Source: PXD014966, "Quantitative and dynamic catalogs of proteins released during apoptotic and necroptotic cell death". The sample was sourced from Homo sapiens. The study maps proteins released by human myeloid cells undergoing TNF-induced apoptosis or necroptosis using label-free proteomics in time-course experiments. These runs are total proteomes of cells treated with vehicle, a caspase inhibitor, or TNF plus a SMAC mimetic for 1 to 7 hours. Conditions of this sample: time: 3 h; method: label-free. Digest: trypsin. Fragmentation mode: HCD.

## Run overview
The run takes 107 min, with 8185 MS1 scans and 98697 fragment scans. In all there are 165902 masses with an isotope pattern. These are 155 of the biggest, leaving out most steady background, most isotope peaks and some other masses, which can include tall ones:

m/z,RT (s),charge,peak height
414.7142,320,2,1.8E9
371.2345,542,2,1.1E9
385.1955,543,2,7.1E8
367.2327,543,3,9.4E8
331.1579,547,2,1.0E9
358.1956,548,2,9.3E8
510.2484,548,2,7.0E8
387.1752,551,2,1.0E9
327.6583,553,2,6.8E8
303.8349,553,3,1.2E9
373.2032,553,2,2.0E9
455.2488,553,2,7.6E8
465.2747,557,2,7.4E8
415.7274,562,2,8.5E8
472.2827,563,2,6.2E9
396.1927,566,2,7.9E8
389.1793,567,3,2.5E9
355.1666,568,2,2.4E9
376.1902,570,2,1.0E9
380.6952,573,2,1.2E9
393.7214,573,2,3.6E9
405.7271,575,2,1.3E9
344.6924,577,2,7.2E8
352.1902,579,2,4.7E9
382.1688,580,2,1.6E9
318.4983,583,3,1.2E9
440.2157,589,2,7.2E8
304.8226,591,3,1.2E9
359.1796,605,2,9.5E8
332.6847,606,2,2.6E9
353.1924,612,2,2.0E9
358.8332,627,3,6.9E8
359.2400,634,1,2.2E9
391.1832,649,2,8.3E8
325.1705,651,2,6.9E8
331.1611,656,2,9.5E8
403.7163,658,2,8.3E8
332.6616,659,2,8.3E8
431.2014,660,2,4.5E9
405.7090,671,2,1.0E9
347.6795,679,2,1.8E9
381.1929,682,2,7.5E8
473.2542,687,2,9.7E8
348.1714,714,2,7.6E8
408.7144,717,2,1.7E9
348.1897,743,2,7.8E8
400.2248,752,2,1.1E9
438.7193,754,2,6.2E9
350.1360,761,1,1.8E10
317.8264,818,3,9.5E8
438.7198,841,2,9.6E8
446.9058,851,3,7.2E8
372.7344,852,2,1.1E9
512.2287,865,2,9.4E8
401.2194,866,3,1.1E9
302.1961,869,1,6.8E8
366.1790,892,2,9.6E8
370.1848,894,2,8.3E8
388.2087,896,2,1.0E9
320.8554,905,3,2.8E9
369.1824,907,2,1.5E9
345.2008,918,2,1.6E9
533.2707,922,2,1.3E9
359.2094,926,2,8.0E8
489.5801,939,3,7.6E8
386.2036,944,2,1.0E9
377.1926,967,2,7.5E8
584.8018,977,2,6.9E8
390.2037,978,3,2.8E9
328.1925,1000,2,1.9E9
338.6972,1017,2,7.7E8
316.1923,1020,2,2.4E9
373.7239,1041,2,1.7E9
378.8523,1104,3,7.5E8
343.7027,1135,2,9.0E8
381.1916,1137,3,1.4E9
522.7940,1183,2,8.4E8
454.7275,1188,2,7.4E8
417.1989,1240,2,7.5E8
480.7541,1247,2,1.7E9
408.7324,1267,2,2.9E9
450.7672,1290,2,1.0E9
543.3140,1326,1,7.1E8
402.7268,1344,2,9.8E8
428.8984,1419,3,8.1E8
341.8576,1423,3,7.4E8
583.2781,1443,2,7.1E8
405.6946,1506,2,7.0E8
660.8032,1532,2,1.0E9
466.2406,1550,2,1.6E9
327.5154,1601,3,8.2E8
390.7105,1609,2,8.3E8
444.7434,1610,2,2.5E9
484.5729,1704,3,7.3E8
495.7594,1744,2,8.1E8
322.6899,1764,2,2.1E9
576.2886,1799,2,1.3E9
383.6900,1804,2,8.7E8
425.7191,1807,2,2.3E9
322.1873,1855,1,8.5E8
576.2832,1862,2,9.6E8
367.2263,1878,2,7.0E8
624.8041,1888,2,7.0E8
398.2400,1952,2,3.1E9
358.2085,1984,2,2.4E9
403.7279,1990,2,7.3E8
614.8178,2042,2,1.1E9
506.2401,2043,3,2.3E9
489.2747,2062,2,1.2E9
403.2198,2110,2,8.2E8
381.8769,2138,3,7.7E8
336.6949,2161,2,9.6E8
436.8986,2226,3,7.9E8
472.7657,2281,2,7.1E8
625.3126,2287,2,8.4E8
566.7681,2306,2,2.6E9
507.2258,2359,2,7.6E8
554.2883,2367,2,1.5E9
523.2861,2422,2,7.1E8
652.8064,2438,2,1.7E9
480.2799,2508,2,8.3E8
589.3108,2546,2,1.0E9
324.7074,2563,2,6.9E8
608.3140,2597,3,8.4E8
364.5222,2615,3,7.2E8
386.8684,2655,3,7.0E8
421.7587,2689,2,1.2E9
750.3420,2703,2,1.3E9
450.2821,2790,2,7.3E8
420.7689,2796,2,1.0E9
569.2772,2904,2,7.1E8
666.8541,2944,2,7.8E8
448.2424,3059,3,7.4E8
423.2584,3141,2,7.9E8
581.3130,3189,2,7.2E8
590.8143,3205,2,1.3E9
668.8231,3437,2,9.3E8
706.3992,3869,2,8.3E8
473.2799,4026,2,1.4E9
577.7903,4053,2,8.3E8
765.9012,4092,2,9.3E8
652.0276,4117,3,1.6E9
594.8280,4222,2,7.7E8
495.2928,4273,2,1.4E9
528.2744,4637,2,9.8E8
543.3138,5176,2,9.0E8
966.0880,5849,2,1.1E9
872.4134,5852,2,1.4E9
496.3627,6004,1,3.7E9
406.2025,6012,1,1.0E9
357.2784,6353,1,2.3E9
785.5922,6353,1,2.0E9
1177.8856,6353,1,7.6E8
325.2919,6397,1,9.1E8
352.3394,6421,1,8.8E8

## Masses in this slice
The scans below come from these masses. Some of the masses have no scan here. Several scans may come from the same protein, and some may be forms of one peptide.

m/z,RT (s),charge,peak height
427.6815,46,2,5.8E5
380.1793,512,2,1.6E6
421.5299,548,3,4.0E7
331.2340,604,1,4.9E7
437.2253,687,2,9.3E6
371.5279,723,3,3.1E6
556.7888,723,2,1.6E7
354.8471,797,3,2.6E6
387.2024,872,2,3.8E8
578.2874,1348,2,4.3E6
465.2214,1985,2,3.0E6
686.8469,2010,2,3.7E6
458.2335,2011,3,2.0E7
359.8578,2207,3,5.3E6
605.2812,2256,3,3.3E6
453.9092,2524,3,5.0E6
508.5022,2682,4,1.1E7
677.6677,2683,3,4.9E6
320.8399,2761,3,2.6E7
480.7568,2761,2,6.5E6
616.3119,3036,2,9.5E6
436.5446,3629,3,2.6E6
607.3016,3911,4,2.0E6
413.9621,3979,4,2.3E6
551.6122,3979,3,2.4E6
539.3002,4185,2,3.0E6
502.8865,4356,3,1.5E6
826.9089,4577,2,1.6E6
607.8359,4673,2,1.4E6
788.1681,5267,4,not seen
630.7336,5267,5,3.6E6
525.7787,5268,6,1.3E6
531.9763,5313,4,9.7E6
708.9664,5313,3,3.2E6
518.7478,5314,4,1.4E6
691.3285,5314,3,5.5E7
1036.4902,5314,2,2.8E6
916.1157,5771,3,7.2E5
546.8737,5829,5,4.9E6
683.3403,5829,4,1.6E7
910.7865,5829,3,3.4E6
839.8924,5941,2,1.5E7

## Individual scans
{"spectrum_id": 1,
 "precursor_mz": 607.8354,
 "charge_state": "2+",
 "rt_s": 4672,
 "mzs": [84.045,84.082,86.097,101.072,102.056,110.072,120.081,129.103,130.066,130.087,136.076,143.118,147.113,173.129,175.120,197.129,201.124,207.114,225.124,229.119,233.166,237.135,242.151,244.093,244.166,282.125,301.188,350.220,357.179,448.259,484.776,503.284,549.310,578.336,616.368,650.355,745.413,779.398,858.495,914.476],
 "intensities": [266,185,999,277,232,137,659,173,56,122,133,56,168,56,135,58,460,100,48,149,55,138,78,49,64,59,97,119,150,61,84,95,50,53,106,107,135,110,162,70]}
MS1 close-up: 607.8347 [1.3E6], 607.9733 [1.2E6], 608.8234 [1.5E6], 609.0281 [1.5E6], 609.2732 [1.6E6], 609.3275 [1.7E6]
Possible sequences:
- DLQLEIDQLK | 99%
Peak identities:
147.113,y1
503.284,y4
616.368,y5
745.413,y6
858.495,y7
229.119,b2
357.179,b3
129.103,y1-H2O
130.087,y1-NH3
484.776,y8-H2O++
201.124,a2
242.151,int LQ
244.093,int DQ
84.045,imm. E-H2O
84.082,imm. K-NH3
86.097,imm. L/I
101.072,imm. Q
102.056,imm. E
Further peaks fit a co-eluting peptide: VHILDTESFETTFGPK (3+), giving b2 237.135, y2 244.166, y3 301.188, b3 350.220, y4 448.259, y5 549.310, b5 578.336, y6 650.355, y7 779.398

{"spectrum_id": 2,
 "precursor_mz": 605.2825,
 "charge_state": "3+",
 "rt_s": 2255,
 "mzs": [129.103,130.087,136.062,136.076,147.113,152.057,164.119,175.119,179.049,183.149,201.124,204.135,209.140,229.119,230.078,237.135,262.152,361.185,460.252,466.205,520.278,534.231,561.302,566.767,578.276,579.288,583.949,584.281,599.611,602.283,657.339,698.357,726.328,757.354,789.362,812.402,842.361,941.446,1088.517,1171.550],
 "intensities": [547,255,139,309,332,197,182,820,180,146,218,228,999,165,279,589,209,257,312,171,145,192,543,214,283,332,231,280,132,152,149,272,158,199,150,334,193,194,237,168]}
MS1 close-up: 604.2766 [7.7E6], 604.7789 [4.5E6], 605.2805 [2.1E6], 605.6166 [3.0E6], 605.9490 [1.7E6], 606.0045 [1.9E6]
Possible sequences:
- HVDNIM(+15.99)FENHTVADR | 99%
Peak identities:
175.119,y1
361.185,y3
460.252,y4
561.302,y5
698.357,y6
812.402,y7
941.446,y8
1088.517,y9
789.362,y13++
237.135,b2
466.205,b4
579.288,b5
726.328,b6
1171.550,y10-CH4SO
757.354,y13-CH4SO++
209.140,a2
583.949,p-CH4SO+++
599.611,p-NH3+++
201.124,int TV
230.078,int DN
584.281,p-CH4SO+++ M+1

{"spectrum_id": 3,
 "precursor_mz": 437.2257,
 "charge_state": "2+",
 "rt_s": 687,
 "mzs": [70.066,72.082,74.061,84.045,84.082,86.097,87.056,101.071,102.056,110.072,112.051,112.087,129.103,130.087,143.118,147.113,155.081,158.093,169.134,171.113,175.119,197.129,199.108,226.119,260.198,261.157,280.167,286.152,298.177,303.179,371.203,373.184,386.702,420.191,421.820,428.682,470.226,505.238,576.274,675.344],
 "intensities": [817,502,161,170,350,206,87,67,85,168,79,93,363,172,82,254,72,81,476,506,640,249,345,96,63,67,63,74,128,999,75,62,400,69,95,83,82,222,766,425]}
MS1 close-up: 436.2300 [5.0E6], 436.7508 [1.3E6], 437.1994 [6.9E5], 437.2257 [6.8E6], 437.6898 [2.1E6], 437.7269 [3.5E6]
Possible sequences:
- TPVASDQR | 99%
Peak identities:
175.119,y1
303.179,y2
505.238,y4
576.274,y5
675.344,y6
386.702,y7++
199.108,b2
298.177,b3
158.093,y1-NH3
286.152,y2-NH3
280.167,b3-H2O
74.061,a1
171.113,a2
169.134,int PV-CO
197.129,int PV
470.226,int PVASD
70.066,imm. P
72.082,imm. V
84.045,imm. Q-NH3
101.071,imm. Q
112.087,imm. R-NH3

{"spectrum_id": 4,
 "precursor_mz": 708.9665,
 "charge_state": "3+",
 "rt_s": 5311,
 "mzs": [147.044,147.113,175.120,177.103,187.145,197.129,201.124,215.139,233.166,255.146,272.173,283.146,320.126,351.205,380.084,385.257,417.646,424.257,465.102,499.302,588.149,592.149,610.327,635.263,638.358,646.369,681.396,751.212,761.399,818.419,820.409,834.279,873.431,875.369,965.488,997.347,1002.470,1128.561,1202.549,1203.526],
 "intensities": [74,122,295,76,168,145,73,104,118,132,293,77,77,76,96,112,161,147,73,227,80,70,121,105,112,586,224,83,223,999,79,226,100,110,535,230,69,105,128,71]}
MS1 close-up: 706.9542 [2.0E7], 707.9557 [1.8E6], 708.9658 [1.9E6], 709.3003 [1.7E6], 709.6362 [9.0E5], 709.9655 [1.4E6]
Possible sequences:
- IC(+57.02)HQIEYYFGDFNLPR and an iron(III) ion in place of three protons (+52.911 Da), position not fixed by the fragments | 90%
Peak identities:
175.120,y1
272.173,y2
385.257,y3
499.302,y4
646.369,y5
761.399,y6
818.419,y7
965.488,y8
1128.561,y9
834.279,b6
417.646,b6++
997.347,b7
255.146,y2-NH3
320.126,int FGD

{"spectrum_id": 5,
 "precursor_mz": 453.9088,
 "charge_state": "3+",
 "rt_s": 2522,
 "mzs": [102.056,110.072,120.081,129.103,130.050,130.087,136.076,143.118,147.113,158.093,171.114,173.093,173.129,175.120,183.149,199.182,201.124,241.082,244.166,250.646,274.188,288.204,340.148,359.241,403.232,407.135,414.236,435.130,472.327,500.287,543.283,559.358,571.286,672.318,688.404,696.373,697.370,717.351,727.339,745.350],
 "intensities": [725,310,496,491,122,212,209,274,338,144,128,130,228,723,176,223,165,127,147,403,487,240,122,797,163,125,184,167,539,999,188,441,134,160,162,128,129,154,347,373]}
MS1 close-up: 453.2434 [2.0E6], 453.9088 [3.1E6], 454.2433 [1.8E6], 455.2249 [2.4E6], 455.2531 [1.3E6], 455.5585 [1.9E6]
Possible sequences:
- KADVEEESLALR | 99%
Peak identities:
175.120,y1
288.204,y2
359.241,y3
472.327,y4
559.358,y5
688.404,y6
414.236,b4
543.283,b5
672.318,b6
158.093,y1-NH3
102.056,imm. E

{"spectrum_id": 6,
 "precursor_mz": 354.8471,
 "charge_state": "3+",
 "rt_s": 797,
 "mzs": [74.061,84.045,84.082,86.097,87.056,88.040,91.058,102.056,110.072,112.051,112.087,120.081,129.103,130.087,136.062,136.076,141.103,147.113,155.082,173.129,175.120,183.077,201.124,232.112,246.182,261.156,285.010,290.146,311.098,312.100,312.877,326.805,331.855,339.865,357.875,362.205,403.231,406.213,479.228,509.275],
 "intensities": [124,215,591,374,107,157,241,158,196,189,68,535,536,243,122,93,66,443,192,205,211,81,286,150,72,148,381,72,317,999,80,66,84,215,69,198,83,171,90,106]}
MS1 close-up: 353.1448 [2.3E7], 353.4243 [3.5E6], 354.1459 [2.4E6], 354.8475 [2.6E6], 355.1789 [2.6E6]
Possible sequences:
- KAEDNVC(+57.02)VK | 90%
Peak identities:
147.113,y1
74.061,y1++
246.182,y2
406.213,y3
129.103,y1-H2O
130.087,y1-NH3
84.045,imm. E-H2O
84.082,imm. K-NH3
87.056,imm. N
88.040,imm. D
102.056,imm. E

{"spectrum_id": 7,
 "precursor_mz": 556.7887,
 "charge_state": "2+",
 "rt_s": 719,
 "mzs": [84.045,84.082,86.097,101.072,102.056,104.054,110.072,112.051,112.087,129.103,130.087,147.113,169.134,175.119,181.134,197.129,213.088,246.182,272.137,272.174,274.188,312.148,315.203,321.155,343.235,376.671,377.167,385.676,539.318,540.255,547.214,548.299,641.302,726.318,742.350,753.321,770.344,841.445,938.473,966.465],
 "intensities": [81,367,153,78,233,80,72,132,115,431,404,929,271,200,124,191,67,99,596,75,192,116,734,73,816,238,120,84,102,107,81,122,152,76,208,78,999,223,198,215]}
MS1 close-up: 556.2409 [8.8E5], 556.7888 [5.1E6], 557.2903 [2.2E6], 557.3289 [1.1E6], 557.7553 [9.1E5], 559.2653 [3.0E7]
Possible sequences:
- RDPGNTEPVK | 99%
Peak identities:
147.113,y1
246.182,y2
343.235,y3
841.445,y8
272.137,b2
540.255,b5
641.302,b6
321.155,b6++
770.344,b7
385.676,b7++
966.465,b9
129.103,y1-H2O
130.087,y1-NH3
312.148,b6-H2O++
753.321,b7-NH3
376.671,b7-H2O++
377.167,b7-NH3++
742.350,a7
938.473,a9
169.134,int PV-CO
197.129,int PV
213.088,int DP
84.045,imm. E-H2O
84.082,imm. K-NH3
102.056,imm. E
112.087,imm. R-NH3

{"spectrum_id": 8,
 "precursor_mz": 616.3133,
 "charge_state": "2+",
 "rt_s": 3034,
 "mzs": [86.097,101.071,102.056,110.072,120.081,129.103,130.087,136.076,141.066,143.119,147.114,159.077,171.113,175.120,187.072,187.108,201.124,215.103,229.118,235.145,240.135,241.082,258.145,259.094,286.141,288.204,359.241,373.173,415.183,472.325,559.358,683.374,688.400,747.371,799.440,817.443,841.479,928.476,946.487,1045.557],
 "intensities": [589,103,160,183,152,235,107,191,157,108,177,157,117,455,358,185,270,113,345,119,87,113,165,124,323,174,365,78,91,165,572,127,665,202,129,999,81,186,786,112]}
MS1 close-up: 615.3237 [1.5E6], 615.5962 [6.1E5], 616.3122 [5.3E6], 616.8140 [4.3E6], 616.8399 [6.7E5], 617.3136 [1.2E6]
Relative to scan 5, the neutral mass is about 128.09 Da lighter. Recurring here: scan 5's y1, y2, y3, y4, y5 and y6. Moved by the same mass: that scan's b4 to 286.141 (b3 here), b5 to 415.183 (b4 here).
Possible sequences:
- ADVEEESLALR | 99%
Peak identities:
175.120,y1
288.204,y2
359.241,y3
472.325,y4
559.358,y5
688.400,y6
817.443,y7
946.487,y8
1045.557,y9
187.072,b2
286.141,b3
415.183,b4
799.440,y7-H2O
928.476,y8-H2O
159.077,a2
258.145,a3
187.108,int DV-CO
201.124,int SL
215.103,int DV
229.118,int VE
241.082,int EE-H2O
259.094,int EE
86.097,imm. L/I
102.056,imm. E

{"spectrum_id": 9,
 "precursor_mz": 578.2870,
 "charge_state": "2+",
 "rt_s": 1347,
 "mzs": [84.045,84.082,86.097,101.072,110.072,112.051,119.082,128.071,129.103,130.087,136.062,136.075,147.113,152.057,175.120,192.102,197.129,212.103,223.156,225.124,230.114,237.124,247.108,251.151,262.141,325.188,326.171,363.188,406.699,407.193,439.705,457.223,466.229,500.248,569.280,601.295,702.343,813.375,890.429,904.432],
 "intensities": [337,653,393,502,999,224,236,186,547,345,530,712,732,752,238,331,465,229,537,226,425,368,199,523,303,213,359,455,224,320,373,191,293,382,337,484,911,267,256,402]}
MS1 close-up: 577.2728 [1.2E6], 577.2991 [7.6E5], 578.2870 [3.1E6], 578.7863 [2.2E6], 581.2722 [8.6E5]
Possible sequences:
- (-17.03)-QLTQTTHTDK | 99%
Peak identities:
147.113,y1
262.141,y2
363.188,y3
500.248,y4
601.295,y5
702.343,y6
466.229,y8++
225.124,b2
326.171,b3
129.103,y1-H2O
130.087,y1-NH3
813.375,y7-NH3
406.699,y7-H2O++
407.193,y7-NH3++
457.223,y8-H2O++
84.045,a1
197.129,a2
569.280,p-H2O++
212.103,int TQ-H2O
230.114,int TQ
84.082,imm. K-NH3
86.097,imm. L/I
101.072,imm. Q
110.072,imm. H

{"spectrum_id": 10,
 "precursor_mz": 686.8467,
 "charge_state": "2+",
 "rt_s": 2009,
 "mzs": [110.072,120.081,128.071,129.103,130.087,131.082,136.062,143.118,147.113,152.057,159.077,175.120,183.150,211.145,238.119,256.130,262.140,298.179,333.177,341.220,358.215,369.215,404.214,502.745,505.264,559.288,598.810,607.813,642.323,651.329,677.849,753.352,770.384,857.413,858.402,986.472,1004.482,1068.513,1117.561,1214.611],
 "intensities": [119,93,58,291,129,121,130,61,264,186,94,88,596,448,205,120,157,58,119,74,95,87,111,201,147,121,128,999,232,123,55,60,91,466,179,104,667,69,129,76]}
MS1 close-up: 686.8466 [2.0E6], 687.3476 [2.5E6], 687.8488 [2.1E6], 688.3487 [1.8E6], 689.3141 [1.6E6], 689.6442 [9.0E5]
Possible sequences:
- ASPLFSQHTAADK | 99%
Peak identities:
147.113,y1
262.140,y2
333.177,y3
404.214,y4
505.264,y5
642.323,y6
770.384,y7
857.413,y8
1004.482,y9
502.745,y9++
1117.561,y10
559.288,y10++
1214.611,y11
607.813,y11++
651.329,y12++
159.077,b2
256.130,b3
369.215,b4
129.103,y1-H2O
130.087,y1-NH3
753.352,y7-NH3
986.472,y9-H2O
598.810,y11-H2O++
238.119,b3-H2O
131.082,a2
341.220,a4
677.849,p-H2O++
183.150,int PL-CO
211.145,int PL
298.179,int SPL
358.215,int PLF
110.072,imm. H
120.081,imm. F

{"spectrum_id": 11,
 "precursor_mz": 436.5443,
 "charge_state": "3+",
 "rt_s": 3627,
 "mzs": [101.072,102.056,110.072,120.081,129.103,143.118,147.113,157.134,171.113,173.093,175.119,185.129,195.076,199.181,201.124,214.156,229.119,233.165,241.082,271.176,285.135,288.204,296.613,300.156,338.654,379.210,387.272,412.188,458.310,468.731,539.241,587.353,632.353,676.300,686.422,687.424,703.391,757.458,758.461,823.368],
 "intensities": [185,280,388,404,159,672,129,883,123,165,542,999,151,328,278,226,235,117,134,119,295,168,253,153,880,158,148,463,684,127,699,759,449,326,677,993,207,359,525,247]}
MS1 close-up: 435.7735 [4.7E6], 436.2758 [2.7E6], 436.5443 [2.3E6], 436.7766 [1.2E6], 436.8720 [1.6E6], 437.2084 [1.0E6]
Possible sequences:
- EELIFHC(+57.02)GFR | 99%
Peak identities:
175.119,y1
379.210,y3
539.241,y4
676.300,y5
338.654,y5++
823.368,y6
412.188,y6++
468.731,y7++
241.082,b2-H2O
102.056,a1
110.072,imm. H
120.081,imm. F

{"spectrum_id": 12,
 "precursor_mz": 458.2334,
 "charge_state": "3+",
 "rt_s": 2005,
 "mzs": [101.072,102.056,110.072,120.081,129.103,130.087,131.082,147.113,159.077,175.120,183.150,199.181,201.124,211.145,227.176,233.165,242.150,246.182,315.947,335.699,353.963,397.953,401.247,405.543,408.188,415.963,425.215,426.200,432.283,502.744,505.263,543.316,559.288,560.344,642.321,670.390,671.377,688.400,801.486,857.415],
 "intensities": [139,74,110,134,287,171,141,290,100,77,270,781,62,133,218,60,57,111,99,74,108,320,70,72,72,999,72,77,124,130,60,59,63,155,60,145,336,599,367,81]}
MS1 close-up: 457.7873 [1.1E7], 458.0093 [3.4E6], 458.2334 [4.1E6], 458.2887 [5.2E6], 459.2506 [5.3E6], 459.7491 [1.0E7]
Same neutral mass as scan 10, at another charge and at about the same time. Recurring here: that scan's b2, y1, y5, y6, y8, y9++ and y10++.
Possible sequences:
- ASPLFSQHTAADK | 99%
Peak identities:
147.113,y1
505.263,y5
642.321,y6
857.415,y8
502.744,y9++
559.288,y10++
405.543,y11+++
159.077,b2
129.103,y1-H2O
130.087,y1-NH3
131.082,a2
101.072,imm. Q
110.072,imm. H
120.081,imm. F
Further peaks fit a co-eluting peptide: ILQQSVVK (2+), giving b2 227.176, y2 246.182, y4 432.283, y5 560.344, y6 688.400, y7 801.486

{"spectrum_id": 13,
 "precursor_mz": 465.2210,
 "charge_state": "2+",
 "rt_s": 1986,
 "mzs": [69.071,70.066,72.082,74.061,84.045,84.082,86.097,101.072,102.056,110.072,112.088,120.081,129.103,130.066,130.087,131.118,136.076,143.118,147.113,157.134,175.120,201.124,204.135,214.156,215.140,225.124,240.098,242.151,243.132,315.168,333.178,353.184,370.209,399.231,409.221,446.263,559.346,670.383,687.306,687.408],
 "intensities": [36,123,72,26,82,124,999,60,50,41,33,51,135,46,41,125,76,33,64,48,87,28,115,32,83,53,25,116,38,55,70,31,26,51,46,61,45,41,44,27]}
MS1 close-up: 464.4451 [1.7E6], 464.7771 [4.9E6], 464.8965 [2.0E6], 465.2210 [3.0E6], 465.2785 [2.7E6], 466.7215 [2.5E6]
Possible sequences: unidentified
Seems to contain ions of: IQQIIEGK (2+), giving y1 147.113, y2 204.135, b2 242.151, y3 333.178, b3 370.209, y4 446.263, y5 559.346, y6 687.408

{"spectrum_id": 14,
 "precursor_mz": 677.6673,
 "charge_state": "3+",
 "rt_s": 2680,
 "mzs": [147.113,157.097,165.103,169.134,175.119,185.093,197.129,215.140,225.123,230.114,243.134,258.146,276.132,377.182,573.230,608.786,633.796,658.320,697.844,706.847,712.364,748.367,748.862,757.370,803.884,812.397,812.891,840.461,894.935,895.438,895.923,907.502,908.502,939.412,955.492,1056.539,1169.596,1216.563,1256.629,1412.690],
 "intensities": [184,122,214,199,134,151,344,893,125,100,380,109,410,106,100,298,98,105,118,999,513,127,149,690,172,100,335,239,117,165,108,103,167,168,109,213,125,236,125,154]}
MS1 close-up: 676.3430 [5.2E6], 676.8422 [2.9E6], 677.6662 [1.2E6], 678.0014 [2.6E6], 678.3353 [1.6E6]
Possible sequences:
- ELFQTPVC(+57.02)TDKPTTHEK | 99%
Peak identities:
147.113,y1
712.364,y6
840.461,y7
955.492,y8
1056.539,y9
1216.563,y10
608.786,y10++
658.320,y11++
1412.690,y12
706.847,y12++
757.370,y13++
894.935,y15++
243.134,b2
258.146,y2-H2O
697.844,y12-H2O++
748.367,y13-H2O++
748.862,y13-NH3++
812.397,y14-H2O++
812.891,y14-NH3++
225.123,b2-H2O
215.140,a2
169.134,int PV-CO
197.129,int PV
230.114,int QT
377.182,int FQT
895.438,y15++ M+1

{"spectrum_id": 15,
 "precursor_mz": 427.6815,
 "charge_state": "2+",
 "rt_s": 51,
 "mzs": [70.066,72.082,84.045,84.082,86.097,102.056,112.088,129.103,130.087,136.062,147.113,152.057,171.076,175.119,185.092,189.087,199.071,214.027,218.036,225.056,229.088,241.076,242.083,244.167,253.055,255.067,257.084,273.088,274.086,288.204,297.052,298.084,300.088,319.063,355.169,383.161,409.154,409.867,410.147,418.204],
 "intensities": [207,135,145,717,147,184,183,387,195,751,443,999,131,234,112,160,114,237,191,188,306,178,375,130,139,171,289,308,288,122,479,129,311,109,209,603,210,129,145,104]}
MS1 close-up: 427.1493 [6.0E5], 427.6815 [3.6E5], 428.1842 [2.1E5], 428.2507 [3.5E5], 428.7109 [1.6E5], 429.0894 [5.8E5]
Possible sequences:
- ESM(+15.99)TNEK | 60%
Peak identities:
147.113,y1
129.103,y1-H2O
130.087,y1-NH3
199.071,b2-H2O
102.056,a1
189.087,a2
84.045,imm. E-H2O
84.082,imm. K-NH3

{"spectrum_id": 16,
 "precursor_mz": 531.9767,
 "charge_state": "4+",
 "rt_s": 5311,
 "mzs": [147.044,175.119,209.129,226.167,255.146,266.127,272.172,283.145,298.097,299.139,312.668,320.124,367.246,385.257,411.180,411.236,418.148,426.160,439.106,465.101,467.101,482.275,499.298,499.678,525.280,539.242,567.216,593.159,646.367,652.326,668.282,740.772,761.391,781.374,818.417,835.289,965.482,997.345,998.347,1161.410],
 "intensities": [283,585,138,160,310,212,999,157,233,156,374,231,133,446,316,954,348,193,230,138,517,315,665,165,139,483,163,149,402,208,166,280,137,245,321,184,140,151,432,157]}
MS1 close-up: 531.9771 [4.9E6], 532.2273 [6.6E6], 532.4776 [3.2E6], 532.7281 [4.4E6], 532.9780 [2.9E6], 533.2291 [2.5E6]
Same neutral mass as scan 4, in a different charge state and at about the same time. Recurring here: that scan's y1, y2, y3, y4, y5, y6, y7 and y8.
Possible sequences:
- IC(+57.02)HQIEYYFGDFNLPR plus an iron(III) ion in place of three protons (+52.911 Da), site not determined | 90%
Peak identities:
175.119,y1
272.172,y2
385.257,y3
499.298,y4
646.367,y5
761.391,y6
818.417,y7
965.482,y8
411.180,b3
539.242,b4
652.326,b5
997.345,b7
255.146,y2-NH3
367.246,y3-H2O
482.275,y4-NH3
266.127,int HQ
298.097,int C(+57.02)H
320.124,int FGD

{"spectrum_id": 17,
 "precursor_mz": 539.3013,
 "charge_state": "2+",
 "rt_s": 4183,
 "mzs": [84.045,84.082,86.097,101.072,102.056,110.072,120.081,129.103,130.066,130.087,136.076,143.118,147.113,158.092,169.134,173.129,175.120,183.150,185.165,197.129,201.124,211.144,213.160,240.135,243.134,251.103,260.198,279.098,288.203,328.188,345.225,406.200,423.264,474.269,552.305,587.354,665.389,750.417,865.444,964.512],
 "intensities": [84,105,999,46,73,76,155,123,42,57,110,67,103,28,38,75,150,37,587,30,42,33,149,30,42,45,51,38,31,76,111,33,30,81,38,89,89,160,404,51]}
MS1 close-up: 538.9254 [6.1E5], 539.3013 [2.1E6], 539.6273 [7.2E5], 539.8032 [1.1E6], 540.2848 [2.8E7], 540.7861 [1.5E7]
Possible sequences:
- LVDYLEGIR | 99%
Peak identities:
175.120,y1
288.203,y2
345.225,y3
474.269,y4
587.354,y5
750.417,y6
865.444,y7
964.512,y8
213.160,b2
328.188,b3
158.092,y1-NH3
185.165,a2
243.134,int LE
251.103,int DY-CO
279.098,int DY
406.200,int YLE
84.045,imm. E-H2O
86.097,imm. L/I
102.056,imm. E
136.076,imm. Y

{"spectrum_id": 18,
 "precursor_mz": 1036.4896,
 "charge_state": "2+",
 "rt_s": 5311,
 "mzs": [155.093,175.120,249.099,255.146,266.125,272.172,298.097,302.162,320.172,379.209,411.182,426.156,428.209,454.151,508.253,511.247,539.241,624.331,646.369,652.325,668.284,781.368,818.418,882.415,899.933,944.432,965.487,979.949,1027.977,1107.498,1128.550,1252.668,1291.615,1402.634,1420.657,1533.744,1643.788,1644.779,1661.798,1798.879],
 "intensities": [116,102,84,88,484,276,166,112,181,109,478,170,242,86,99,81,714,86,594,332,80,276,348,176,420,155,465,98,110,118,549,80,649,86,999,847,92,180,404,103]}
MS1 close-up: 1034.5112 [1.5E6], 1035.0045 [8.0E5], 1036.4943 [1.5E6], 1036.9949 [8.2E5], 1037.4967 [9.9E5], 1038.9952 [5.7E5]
Compared with scan 4, the neutral mass is about 52.91 Da lighter. Recurring here: that scan's y1, y2, y5, y7, y8 and y9. Shifted by that mass: scan 4's b6 to 781.368, b7 to 944.432.
Possible sequences:
- IC(+57.02)HQIEYYFGDFNLPR | 99%
Peak identities:
175.120,y1
272.172,y2
646.369,y5
818.418,y7
965.487,y8
1128.550,y9
1291.615,y10
1420.657,y11
1533.744,y12
1661.798,y13
899.933,y14++
979.949,y15++
411.182,b3
539.241,b4
652.325,b5
781.368,b6
944.432,b7
1107.498,b8
255.146,y2-NH3
1402.634,y11-H2O
1643.788,y13-H2O
1644.779,y13-NH3
511.247,a4
624.331,a5
1027.977,p-NH3++
266.125,int HQ
298.097,int C(+57.02)H
379.209,int HQI
426.156,int C(+57.02)HQ
508.253,int HQIE

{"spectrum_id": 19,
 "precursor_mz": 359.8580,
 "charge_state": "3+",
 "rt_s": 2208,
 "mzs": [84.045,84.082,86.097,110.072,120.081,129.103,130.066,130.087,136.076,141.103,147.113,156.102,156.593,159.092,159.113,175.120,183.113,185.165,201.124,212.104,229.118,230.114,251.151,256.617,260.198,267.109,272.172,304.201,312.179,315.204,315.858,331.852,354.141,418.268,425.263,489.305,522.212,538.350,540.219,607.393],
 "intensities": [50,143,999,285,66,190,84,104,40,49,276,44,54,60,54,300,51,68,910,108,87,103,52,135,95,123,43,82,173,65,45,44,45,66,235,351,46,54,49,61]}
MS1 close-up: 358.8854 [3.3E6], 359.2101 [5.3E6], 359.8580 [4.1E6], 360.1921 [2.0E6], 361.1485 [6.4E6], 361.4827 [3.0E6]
Possible sequences:
- HESWLLHR | 99%
Peak identities:
175.120,y1
312.179,y2
156.593,y2++
425.263,y3
538.350,y4
267.109,b2
354.141,b3
540.219,b4
522.212,b4-H2O
251.151,int LH
84.045,imm. E-H2O
86.097,imm. L/I
110.072,imm. H
159.092,imm. W

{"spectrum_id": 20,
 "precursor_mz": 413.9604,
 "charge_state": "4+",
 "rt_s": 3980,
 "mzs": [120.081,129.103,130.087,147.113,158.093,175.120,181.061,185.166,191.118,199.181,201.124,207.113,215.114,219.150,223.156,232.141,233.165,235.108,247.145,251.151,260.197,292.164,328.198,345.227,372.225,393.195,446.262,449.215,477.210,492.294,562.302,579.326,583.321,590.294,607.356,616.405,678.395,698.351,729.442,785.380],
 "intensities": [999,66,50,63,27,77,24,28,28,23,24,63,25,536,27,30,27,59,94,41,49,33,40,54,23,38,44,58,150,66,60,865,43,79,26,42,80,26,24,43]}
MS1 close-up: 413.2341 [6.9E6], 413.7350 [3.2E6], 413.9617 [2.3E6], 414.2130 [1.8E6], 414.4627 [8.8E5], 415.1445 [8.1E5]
Possible sequences:
- EDLHILFSN(+0.98)HGEIK | 90%
Peak identities:
147.113,y1
260.197,y2
446.262,y4
583.321,y5
292.164,y5++
698.351,y6
785.380,y7
393.195,y7++
129.103,y1-H2O
130.087,y1-NH3
477.210,b4-H2O
590.294,b5-H2O
120.081,imm. F

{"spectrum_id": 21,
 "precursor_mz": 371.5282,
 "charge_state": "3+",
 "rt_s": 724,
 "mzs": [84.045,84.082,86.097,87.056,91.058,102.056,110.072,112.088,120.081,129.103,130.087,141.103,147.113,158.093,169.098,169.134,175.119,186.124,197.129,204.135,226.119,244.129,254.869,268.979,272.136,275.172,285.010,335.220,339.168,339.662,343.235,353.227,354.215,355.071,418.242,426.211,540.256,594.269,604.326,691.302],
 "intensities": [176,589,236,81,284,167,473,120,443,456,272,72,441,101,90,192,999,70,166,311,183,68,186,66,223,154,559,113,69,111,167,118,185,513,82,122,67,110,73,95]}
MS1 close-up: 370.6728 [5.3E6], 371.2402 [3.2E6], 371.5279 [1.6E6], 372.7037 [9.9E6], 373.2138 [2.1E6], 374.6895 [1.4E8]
The same neutral mass as scan 7, in a different charge state and at about the same time. The peaks in common include scan 7's b2, b5, y1 and y3.
Possible sequences:
- RDPGNTEPVK | 90%
Peak identities:
147.113,y1
343.235,y3
272.136,b2
426.211,b4
540.256,b5
129.103,y1-H2O
130.087,y1-NH3
84.045,imm. E-H2O
84.082,imm. K-NH3
87.056,imm. N
102.056,imm. E
112.088,imm. R-NH3

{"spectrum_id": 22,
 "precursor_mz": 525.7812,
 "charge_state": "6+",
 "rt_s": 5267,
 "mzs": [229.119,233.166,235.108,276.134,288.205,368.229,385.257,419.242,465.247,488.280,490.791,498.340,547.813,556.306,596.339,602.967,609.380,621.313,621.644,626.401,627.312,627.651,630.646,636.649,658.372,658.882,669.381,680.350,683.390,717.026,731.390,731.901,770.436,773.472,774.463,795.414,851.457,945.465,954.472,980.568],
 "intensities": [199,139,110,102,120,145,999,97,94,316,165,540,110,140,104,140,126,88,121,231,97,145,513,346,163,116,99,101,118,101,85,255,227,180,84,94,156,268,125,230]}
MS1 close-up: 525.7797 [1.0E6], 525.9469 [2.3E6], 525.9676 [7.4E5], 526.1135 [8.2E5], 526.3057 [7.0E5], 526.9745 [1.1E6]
Possible sequences:
- IDVHLHDALGRPHQC(+57.02)GTIQLDFQLPLR | 90%
Peak identities:
288.205,y2
385.257,y3
498.340,y4
626.401,y5
773.472,y6
229.119,b2
465.247,b4
731.390,b13++
795.414,b14++
602.967,b16+++
954.472,b17++
636.649,b17+++
717.026,b19+++
368.229,y3-NH3
609.380,y5-NH3
945.465,b17-H2O++
276.134,int FQ

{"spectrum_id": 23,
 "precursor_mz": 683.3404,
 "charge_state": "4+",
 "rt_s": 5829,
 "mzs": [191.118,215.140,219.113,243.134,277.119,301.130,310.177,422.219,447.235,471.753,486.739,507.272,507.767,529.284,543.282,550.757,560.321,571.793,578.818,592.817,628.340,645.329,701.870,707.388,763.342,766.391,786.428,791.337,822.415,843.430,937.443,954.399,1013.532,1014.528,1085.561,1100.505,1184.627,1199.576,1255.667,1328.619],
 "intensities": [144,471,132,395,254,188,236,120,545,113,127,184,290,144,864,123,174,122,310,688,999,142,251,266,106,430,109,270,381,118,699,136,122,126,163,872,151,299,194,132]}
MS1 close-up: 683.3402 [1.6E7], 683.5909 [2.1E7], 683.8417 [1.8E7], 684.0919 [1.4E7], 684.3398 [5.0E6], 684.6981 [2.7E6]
Possible sequences:
- LELVHHGPMAVAFEVYDDFLHYK | 99%
Peak identities:
310.177,y2
447.235,y3
560.321,y4
707.388,y5
822.415,y6
937.443,y7
1100.505,y8
550.757,y8++
1199.576,y9
1328.619,y10
243.134,b2
786.428,b7
1014.528,b9
507.767,b9++
1085.561,b10
543.282,b10++
1184.627,b11
592.817,b11++
1255.667,b12
628.340,b12++
701.870,b13++
766.391,b14++
215.140,a2
191.118,int AF-CO
219.113,int AF
277.119,int FE
301.130,int HY

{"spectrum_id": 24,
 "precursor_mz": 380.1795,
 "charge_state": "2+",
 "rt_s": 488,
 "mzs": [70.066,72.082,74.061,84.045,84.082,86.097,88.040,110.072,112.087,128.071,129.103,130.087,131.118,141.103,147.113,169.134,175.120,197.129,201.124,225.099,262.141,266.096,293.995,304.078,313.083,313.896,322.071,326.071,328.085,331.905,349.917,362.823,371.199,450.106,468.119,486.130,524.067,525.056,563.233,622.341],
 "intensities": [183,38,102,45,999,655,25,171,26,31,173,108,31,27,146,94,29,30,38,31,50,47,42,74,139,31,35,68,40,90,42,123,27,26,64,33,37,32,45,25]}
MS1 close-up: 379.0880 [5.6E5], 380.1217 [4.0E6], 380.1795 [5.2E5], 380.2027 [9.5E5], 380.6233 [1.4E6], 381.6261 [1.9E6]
Possible sequences:
- VPGDEDK | 80%
Peak identities:
147.113,y1
262.141,y2
563.233,y5
197.129,b2
129.103,y1-H2O
130.087,y1-NH3
169.134,a2
70.066,imm. P
72.082,imm. V
84.045,imm. E-H2O
84.082,imm. K-NH3
88.040,imm. D

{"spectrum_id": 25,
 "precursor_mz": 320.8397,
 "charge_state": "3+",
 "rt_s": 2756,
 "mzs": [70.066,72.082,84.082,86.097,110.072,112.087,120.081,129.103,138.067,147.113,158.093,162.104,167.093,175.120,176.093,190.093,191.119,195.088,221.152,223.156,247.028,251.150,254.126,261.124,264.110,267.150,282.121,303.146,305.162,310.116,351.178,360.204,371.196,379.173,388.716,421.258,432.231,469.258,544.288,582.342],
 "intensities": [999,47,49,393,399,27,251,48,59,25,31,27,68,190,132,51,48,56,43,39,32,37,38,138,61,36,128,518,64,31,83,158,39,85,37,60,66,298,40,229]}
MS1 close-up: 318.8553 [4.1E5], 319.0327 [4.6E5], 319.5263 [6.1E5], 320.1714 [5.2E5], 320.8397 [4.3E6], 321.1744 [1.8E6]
Possible sequences:
- PSGHLFFR | 99%
Peak identities:
175.120,y1
469.258,y3
582.342,y4
360.204,y5++
388.716,y6++
432.231,y7++
379.173,b4
190.093,b4++
158.093,y1-NH3
305.162,y2-NH3
351.178,a4
167.093,int GH-CO
195.088,int GH
223.156,int HL-CO
251.150,int HL
264.110,int SGH-H2O
282.121,int SGH
70.066,imm. P
86.097,imm. L/I
110.072,imm. H
112.087,imm. R-NH3
120.081,imm. F

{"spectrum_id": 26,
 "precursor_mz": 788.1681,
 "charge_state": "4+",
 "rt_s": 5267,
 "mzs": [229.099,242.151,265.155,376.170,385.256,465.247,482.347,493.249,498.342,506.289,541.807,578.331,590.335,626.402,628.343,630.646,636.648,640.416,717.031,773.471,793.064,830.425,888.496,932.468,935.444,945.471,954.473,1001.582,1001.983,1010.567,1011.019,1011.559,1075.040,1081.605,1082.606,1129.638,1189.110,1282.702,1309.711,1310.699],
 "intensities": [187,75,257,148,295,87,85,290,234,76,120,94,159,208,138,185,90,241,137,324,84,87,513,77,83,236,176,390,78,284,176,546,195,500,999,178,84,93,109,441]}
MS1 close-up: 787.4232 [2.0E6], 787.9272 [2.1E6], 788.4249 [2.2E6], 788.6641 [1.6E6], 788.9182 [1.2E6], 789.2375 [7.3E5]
The same neutral mass as scan 22, at another charge and at about the same time. The peaks in common include that scan's b4, b17++, b17+++, b19+++, y3, y4, y5 and y6.
Possible sequences:
- IDVHLHDALGRPHQC(+57.02)GTIQLDFQLPLR | 90%
Peak identities:
385.256,y3
498.342,y4
626.402,y5
773.471,y6
888.496,y7
1001.582,y8
1129.638,y9
465.247,b4
578.331,b5
830.425,b7
954.473,b17++
636.648,b17+++
1011.019,b18++
1075.040,b19++
717.031,b19+++
1189.110,b21++
793.064,b21+++
945.471,b17-H2O++
242.151,int IQ

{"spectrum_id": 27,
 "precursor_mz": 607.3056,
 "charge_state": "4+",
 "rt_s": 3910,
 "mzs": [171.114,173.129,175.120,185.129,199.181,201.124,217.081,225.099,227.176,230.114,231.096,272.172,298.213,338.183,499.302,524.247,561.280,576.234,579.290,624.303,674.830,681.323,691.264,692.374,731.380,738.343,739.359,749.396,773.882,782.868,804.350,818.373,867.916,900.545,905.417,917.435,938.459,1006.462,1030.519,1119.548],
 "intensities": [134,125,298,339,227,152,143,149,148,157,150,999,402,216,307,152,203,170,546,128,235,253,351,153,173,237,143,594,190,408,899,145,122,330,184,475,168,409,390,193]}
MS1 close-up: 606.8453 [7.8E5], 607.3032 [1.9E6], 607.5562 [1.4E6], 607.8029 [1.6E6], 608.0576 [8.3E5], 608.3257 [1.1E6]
Possible sequences:
- HSLPSGLGLSETQITSHGFDNTK | 99%
Peak identities:
624.303,y5
681.323,y6
905.417,y8
1006.462,y9
1119.548,y10
674.830,y12++
739.359,y13++
782.868,y14++
867.916,y16++
225.099,b2
338.183,b3
579.290,b6
692.374,b7
749.396,b8
230.114,y4-H2O++
561.280,b6-H2O
731.380,b8-H2O
Further peaks fit a co-eluting peptide: AILILDNDGDR (2+), giving y1 175.120, b2 185.129, b3 298.213, y6 691.264, y7 804.350, y8 917.435, y9 1030.519

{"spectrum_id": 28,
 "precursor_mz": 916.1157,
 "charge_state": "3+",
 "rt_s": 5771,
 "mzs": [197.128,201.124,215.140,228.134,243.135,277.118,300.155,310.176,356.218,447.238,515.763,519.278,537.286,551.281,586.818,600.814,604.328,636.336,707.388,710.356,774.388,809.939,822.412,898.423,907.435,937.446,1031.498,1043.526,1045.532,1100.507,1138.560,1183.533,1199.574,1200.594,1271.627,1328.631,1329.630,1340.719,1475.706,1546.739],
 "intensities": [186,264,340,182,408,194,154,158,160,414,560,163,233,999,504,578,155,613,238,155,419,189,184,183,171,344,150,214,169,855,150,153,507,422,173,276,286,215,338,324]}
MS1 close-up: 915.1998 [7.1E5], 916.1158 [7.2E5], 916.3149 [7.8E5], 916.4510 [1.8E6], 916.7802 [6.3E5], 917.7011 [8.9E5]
Against scan 23, this peptide measures about 15.99 Da heavier. Recurring here: scan 23's y2, y3, y5, y6, y7, y8, y9 and y10. Shifted by that mass, divided by the ion's charge: that scan's b9++ to 515.763, b10++ to 551.281, b11++ to 600.814, b12++ to 636.336, b14++ to 774.388.
Possible sequences:
- LELVHHGPM(+15.99)AVAFEVYDDFLHYK | 99%
Peak identities:
310.176,y2
447.238,y3
707.388,y5
822.412,y6
937.446,y7
1100.507,y8
1199.574,y9
1328.631,y10
1475.706,y11
1546.739,y12
243.135,b2
356.218,b3
515.763,b9++
551.281,b10++
600.814,b11++
636.336,b12++
774.388,b14++
215.140,a2
277.118,int FE
1329.630,y10 M+1

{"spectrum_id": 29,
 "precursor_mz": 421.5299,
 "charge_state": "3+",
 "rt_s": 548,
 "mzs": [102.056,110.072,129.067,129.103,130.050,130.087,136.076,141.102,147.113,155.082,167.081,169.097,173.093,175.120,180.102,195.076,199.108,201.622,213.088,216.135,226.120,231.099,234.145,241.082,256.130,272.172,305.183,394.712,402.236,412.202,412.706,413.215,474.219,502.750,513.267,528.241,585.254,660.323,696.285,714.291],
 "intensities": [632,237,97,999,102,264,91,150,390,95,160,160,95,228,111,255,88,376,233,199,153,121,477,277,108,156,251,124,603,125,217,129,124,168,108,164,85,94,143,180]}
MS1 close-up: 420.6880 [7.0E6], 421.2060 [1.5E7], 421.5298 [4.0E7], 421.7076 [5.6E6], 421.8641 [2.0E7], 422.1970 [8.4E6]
Possible sequences:
- EETDKEEPASK | 99%
Peak identities:
147.113,y1
234.145,y2
305.183,y3
402.236,y4
201.622,y4++
660.323,y6
394.712,y7++
502.750,y9++
129.103,y1-H2O
130.087,y1-NH3
216.135,y2-H2O
513.267,y5-H2O
241.082,b2-H2O
585.254,b5-H2O
714.291,b6-H2O
102.056,a1
231.099,a2
141.102,int PA-CO
169.097,int PA
256.130,int PAS
474.219,int ETDK

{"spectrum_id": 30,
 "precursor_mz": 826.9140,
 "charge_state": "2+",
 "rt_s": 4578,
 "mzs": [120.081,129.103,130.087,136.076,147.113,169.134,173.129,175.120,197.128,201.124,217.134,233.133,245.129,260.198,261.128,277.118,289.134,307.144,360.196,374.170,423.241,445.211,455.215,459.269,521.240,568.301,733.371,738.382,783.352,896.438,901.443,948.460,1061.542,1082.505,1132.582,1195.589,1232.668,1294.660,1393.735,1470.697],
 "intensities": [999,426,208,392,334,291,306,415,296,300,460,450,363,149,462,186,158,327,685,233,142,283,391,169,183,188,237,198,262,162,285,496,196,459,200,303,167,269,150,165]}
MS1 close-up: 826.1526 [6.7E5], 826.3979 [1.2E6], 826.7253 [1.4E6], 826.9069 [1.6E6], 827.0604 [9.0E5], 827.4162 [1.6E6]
Possible sequences:
- FPFEALSQGQQLC(+57.02)K | 90%
Peak identities:
147.113,y1
307.144,y2
733.371,y6
948.460,y8
1061.542,y9
1132.582,y10
245.129,b2
521.240,b4
129.103,y1-H2O
130.087,y1-NH3
289.134,y2-H2O
217.134,a2
374.170,int PFE
445.211,int PFEA
120.081,imm. F

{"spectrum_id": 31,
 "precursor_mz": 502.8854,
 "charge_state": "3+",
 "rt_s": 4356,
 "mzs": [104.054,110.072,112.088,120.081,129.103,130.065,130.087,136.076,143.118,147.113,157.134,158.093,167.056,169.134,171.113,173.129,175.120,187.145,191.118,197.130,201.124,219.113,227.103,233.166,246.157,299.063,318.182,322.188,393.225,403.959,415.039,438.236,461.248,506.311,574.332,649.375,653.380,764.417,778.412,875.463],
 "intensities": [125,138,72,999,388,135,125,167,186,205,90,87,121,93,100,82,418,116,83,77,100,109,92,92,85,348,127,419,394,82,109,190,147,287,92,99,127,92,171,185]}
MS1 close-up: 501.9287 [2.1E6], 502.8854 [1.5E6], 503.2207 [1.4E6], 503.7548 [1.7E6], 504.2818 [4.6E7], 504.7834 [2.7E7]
Possible sequences:
- KADVEEEFLAFR, carrying an iron(III) ion in place of three protons (+52.911 Da) at an undetermined site | 40%
Peak identities:
175.120,y1
322.188,y2
393.225,y3
506.311,y4
653.380,y5
158.093,y1-NH3
764.417,y6-H2O
112.088,imm. R-NH3
120.081,imm. F

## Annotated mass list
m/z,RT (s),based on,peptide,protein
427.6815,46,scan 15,ESM(+15.99)TNEK (uncertain),"MKI67, if the peptide is right"
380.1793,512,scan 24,VPGDEDK (uncertain),"MKI67 (or a close relative), if the peptide is right"
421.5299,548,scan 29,EETDKEEPASK,SSB
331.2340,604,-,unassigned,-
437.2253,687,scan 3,TPVASDQR,MKI67
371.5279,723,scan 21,RDPGNTEPVK,TSR1
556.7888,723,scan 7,RDPGNTEPVK,TSR1
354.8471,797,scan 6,KAEDNVC(+57.02)VK,MKI67
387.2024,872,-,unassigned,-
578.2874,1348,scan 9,(-17.03)-QLTQTTHTDK,MKI67
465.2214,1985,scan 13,unassigned,-
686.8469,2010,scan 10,ASPLFSQHTAADK,TSR1
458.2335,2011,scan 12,ASPLFSQHTAADK,TSR1
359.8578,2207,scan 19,HESWLLHR,DCK
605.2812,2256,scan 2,HVDNIM(+15.99)FENHTVADR,NPLOC4
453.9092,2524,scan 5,KADVEEESLALR,MKI67
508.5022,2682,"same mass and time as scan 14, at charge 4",ELFQTPVC(+57.02)TDKPTTHEK,MKI67
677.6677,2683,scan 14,ELFQTPVC(+57.02)TDKPTTHEK,MKI67
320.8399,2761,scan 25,PSGHLFFR,BROX
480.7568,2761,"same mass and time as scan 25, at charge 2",PSGHLFFR,BROX
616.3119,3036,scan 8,ADVEEESLALR,MKI67
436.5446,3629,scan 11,EELIFHC(+57.02)GFR,TSR1
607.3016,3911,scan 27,HSLPSGLGLSETQITSHGFDNTK,ARFIP1
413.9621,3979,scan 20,EDLHILFSN(+0.98)HGEIK,SSB
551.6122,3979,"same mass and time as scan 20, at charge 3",EDLHILFSN(+0.98)HGEIK,SSB
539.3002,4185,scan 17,LVDYLEGIR,COA7
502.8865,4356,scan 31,"KADVEEEFLAFR and an iron(III) ion in place of three protons (+52.911 Da), position not fixed by the fragments (only a guess)","MKI67, if the peptide is right"
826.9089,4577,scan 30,FPFEALSQGQQLC(+57.02)K,FAM76A
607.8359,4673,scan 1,DLQLEIDQLK,CARD9 (or a close relative)
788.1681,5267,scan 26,IDVHLHDALGRPHQC(+57.02)GTIQLDFQLPLR,TARS2
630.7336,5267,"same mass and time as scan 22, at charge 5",IDVHLHDALGRPHQC(+57.02)GTIQLDFQLPLR,TARS2
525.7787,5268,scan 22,IDVHLHDALGRPHQC(+57.02)GTIQLDFQLPLR,TARS2
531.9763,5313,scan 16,"IC(+57.02)HQIEYYFGDFNLPR plus an iron(III) ion in place of three protons (+52.911 Da), site not determined",SSB
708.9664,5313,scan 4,IC(+57.02)HQIEYYFGDFNLPR with an iron(III) ion in place of three protons (+52.911 Da); the site is not settled,SSB
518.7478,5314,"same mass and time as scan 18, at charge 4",IC(+57.02)HQIEYYFGDFNLPR,SSB
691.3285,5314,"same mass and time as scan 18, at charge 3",IC(+57.02)HQIEYYFGDFNLPR,SSB
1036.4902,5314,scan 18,IC(+57.02)HQIEYYFGDFNLPR,SSB
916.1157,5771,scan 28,LELVHHGPM(+15.99)AVAFEVYDDFLHYK,CTSC
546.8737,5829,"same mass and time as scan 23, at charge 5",LELVHHGPMAVAFEVYDDFLHYK,CTSC
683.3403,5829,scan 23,LELVHHGPMAVAFEVYDDFLHYK,CTSC
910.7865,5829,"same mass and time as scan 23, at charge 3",LELVHHGPMAVAFEVYDDFLHYK,CTSC
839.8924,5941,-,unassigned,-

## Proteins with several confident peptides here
- Scans 3, 5, 6, 8, 9 and 14: 6 peptides of Proliferation marker protein Ki-67 (MKI67, P46013). These scans cover residues 588-595, 1472-1488, 2139-2148, 2245-2256 and 3235-3243 of its 3256 residues. Scans 15, 24 and 31 may belong here too.
- Scans 4, 16, 18, 20 and 29: 3 peptides of Lupus La protein (SSB, P05455). These scans cover residues 17-32, 247-260 and 387-397 of its 408 residues.
- Scans 7, 10, 11, 12 and 21: 3 peptides of Pre-rRNA-processing protein TSR1 homolog (TSR1, Q2NL82). These scans cover residues 600-609, 612-621 and 625-637 of its 804 residues.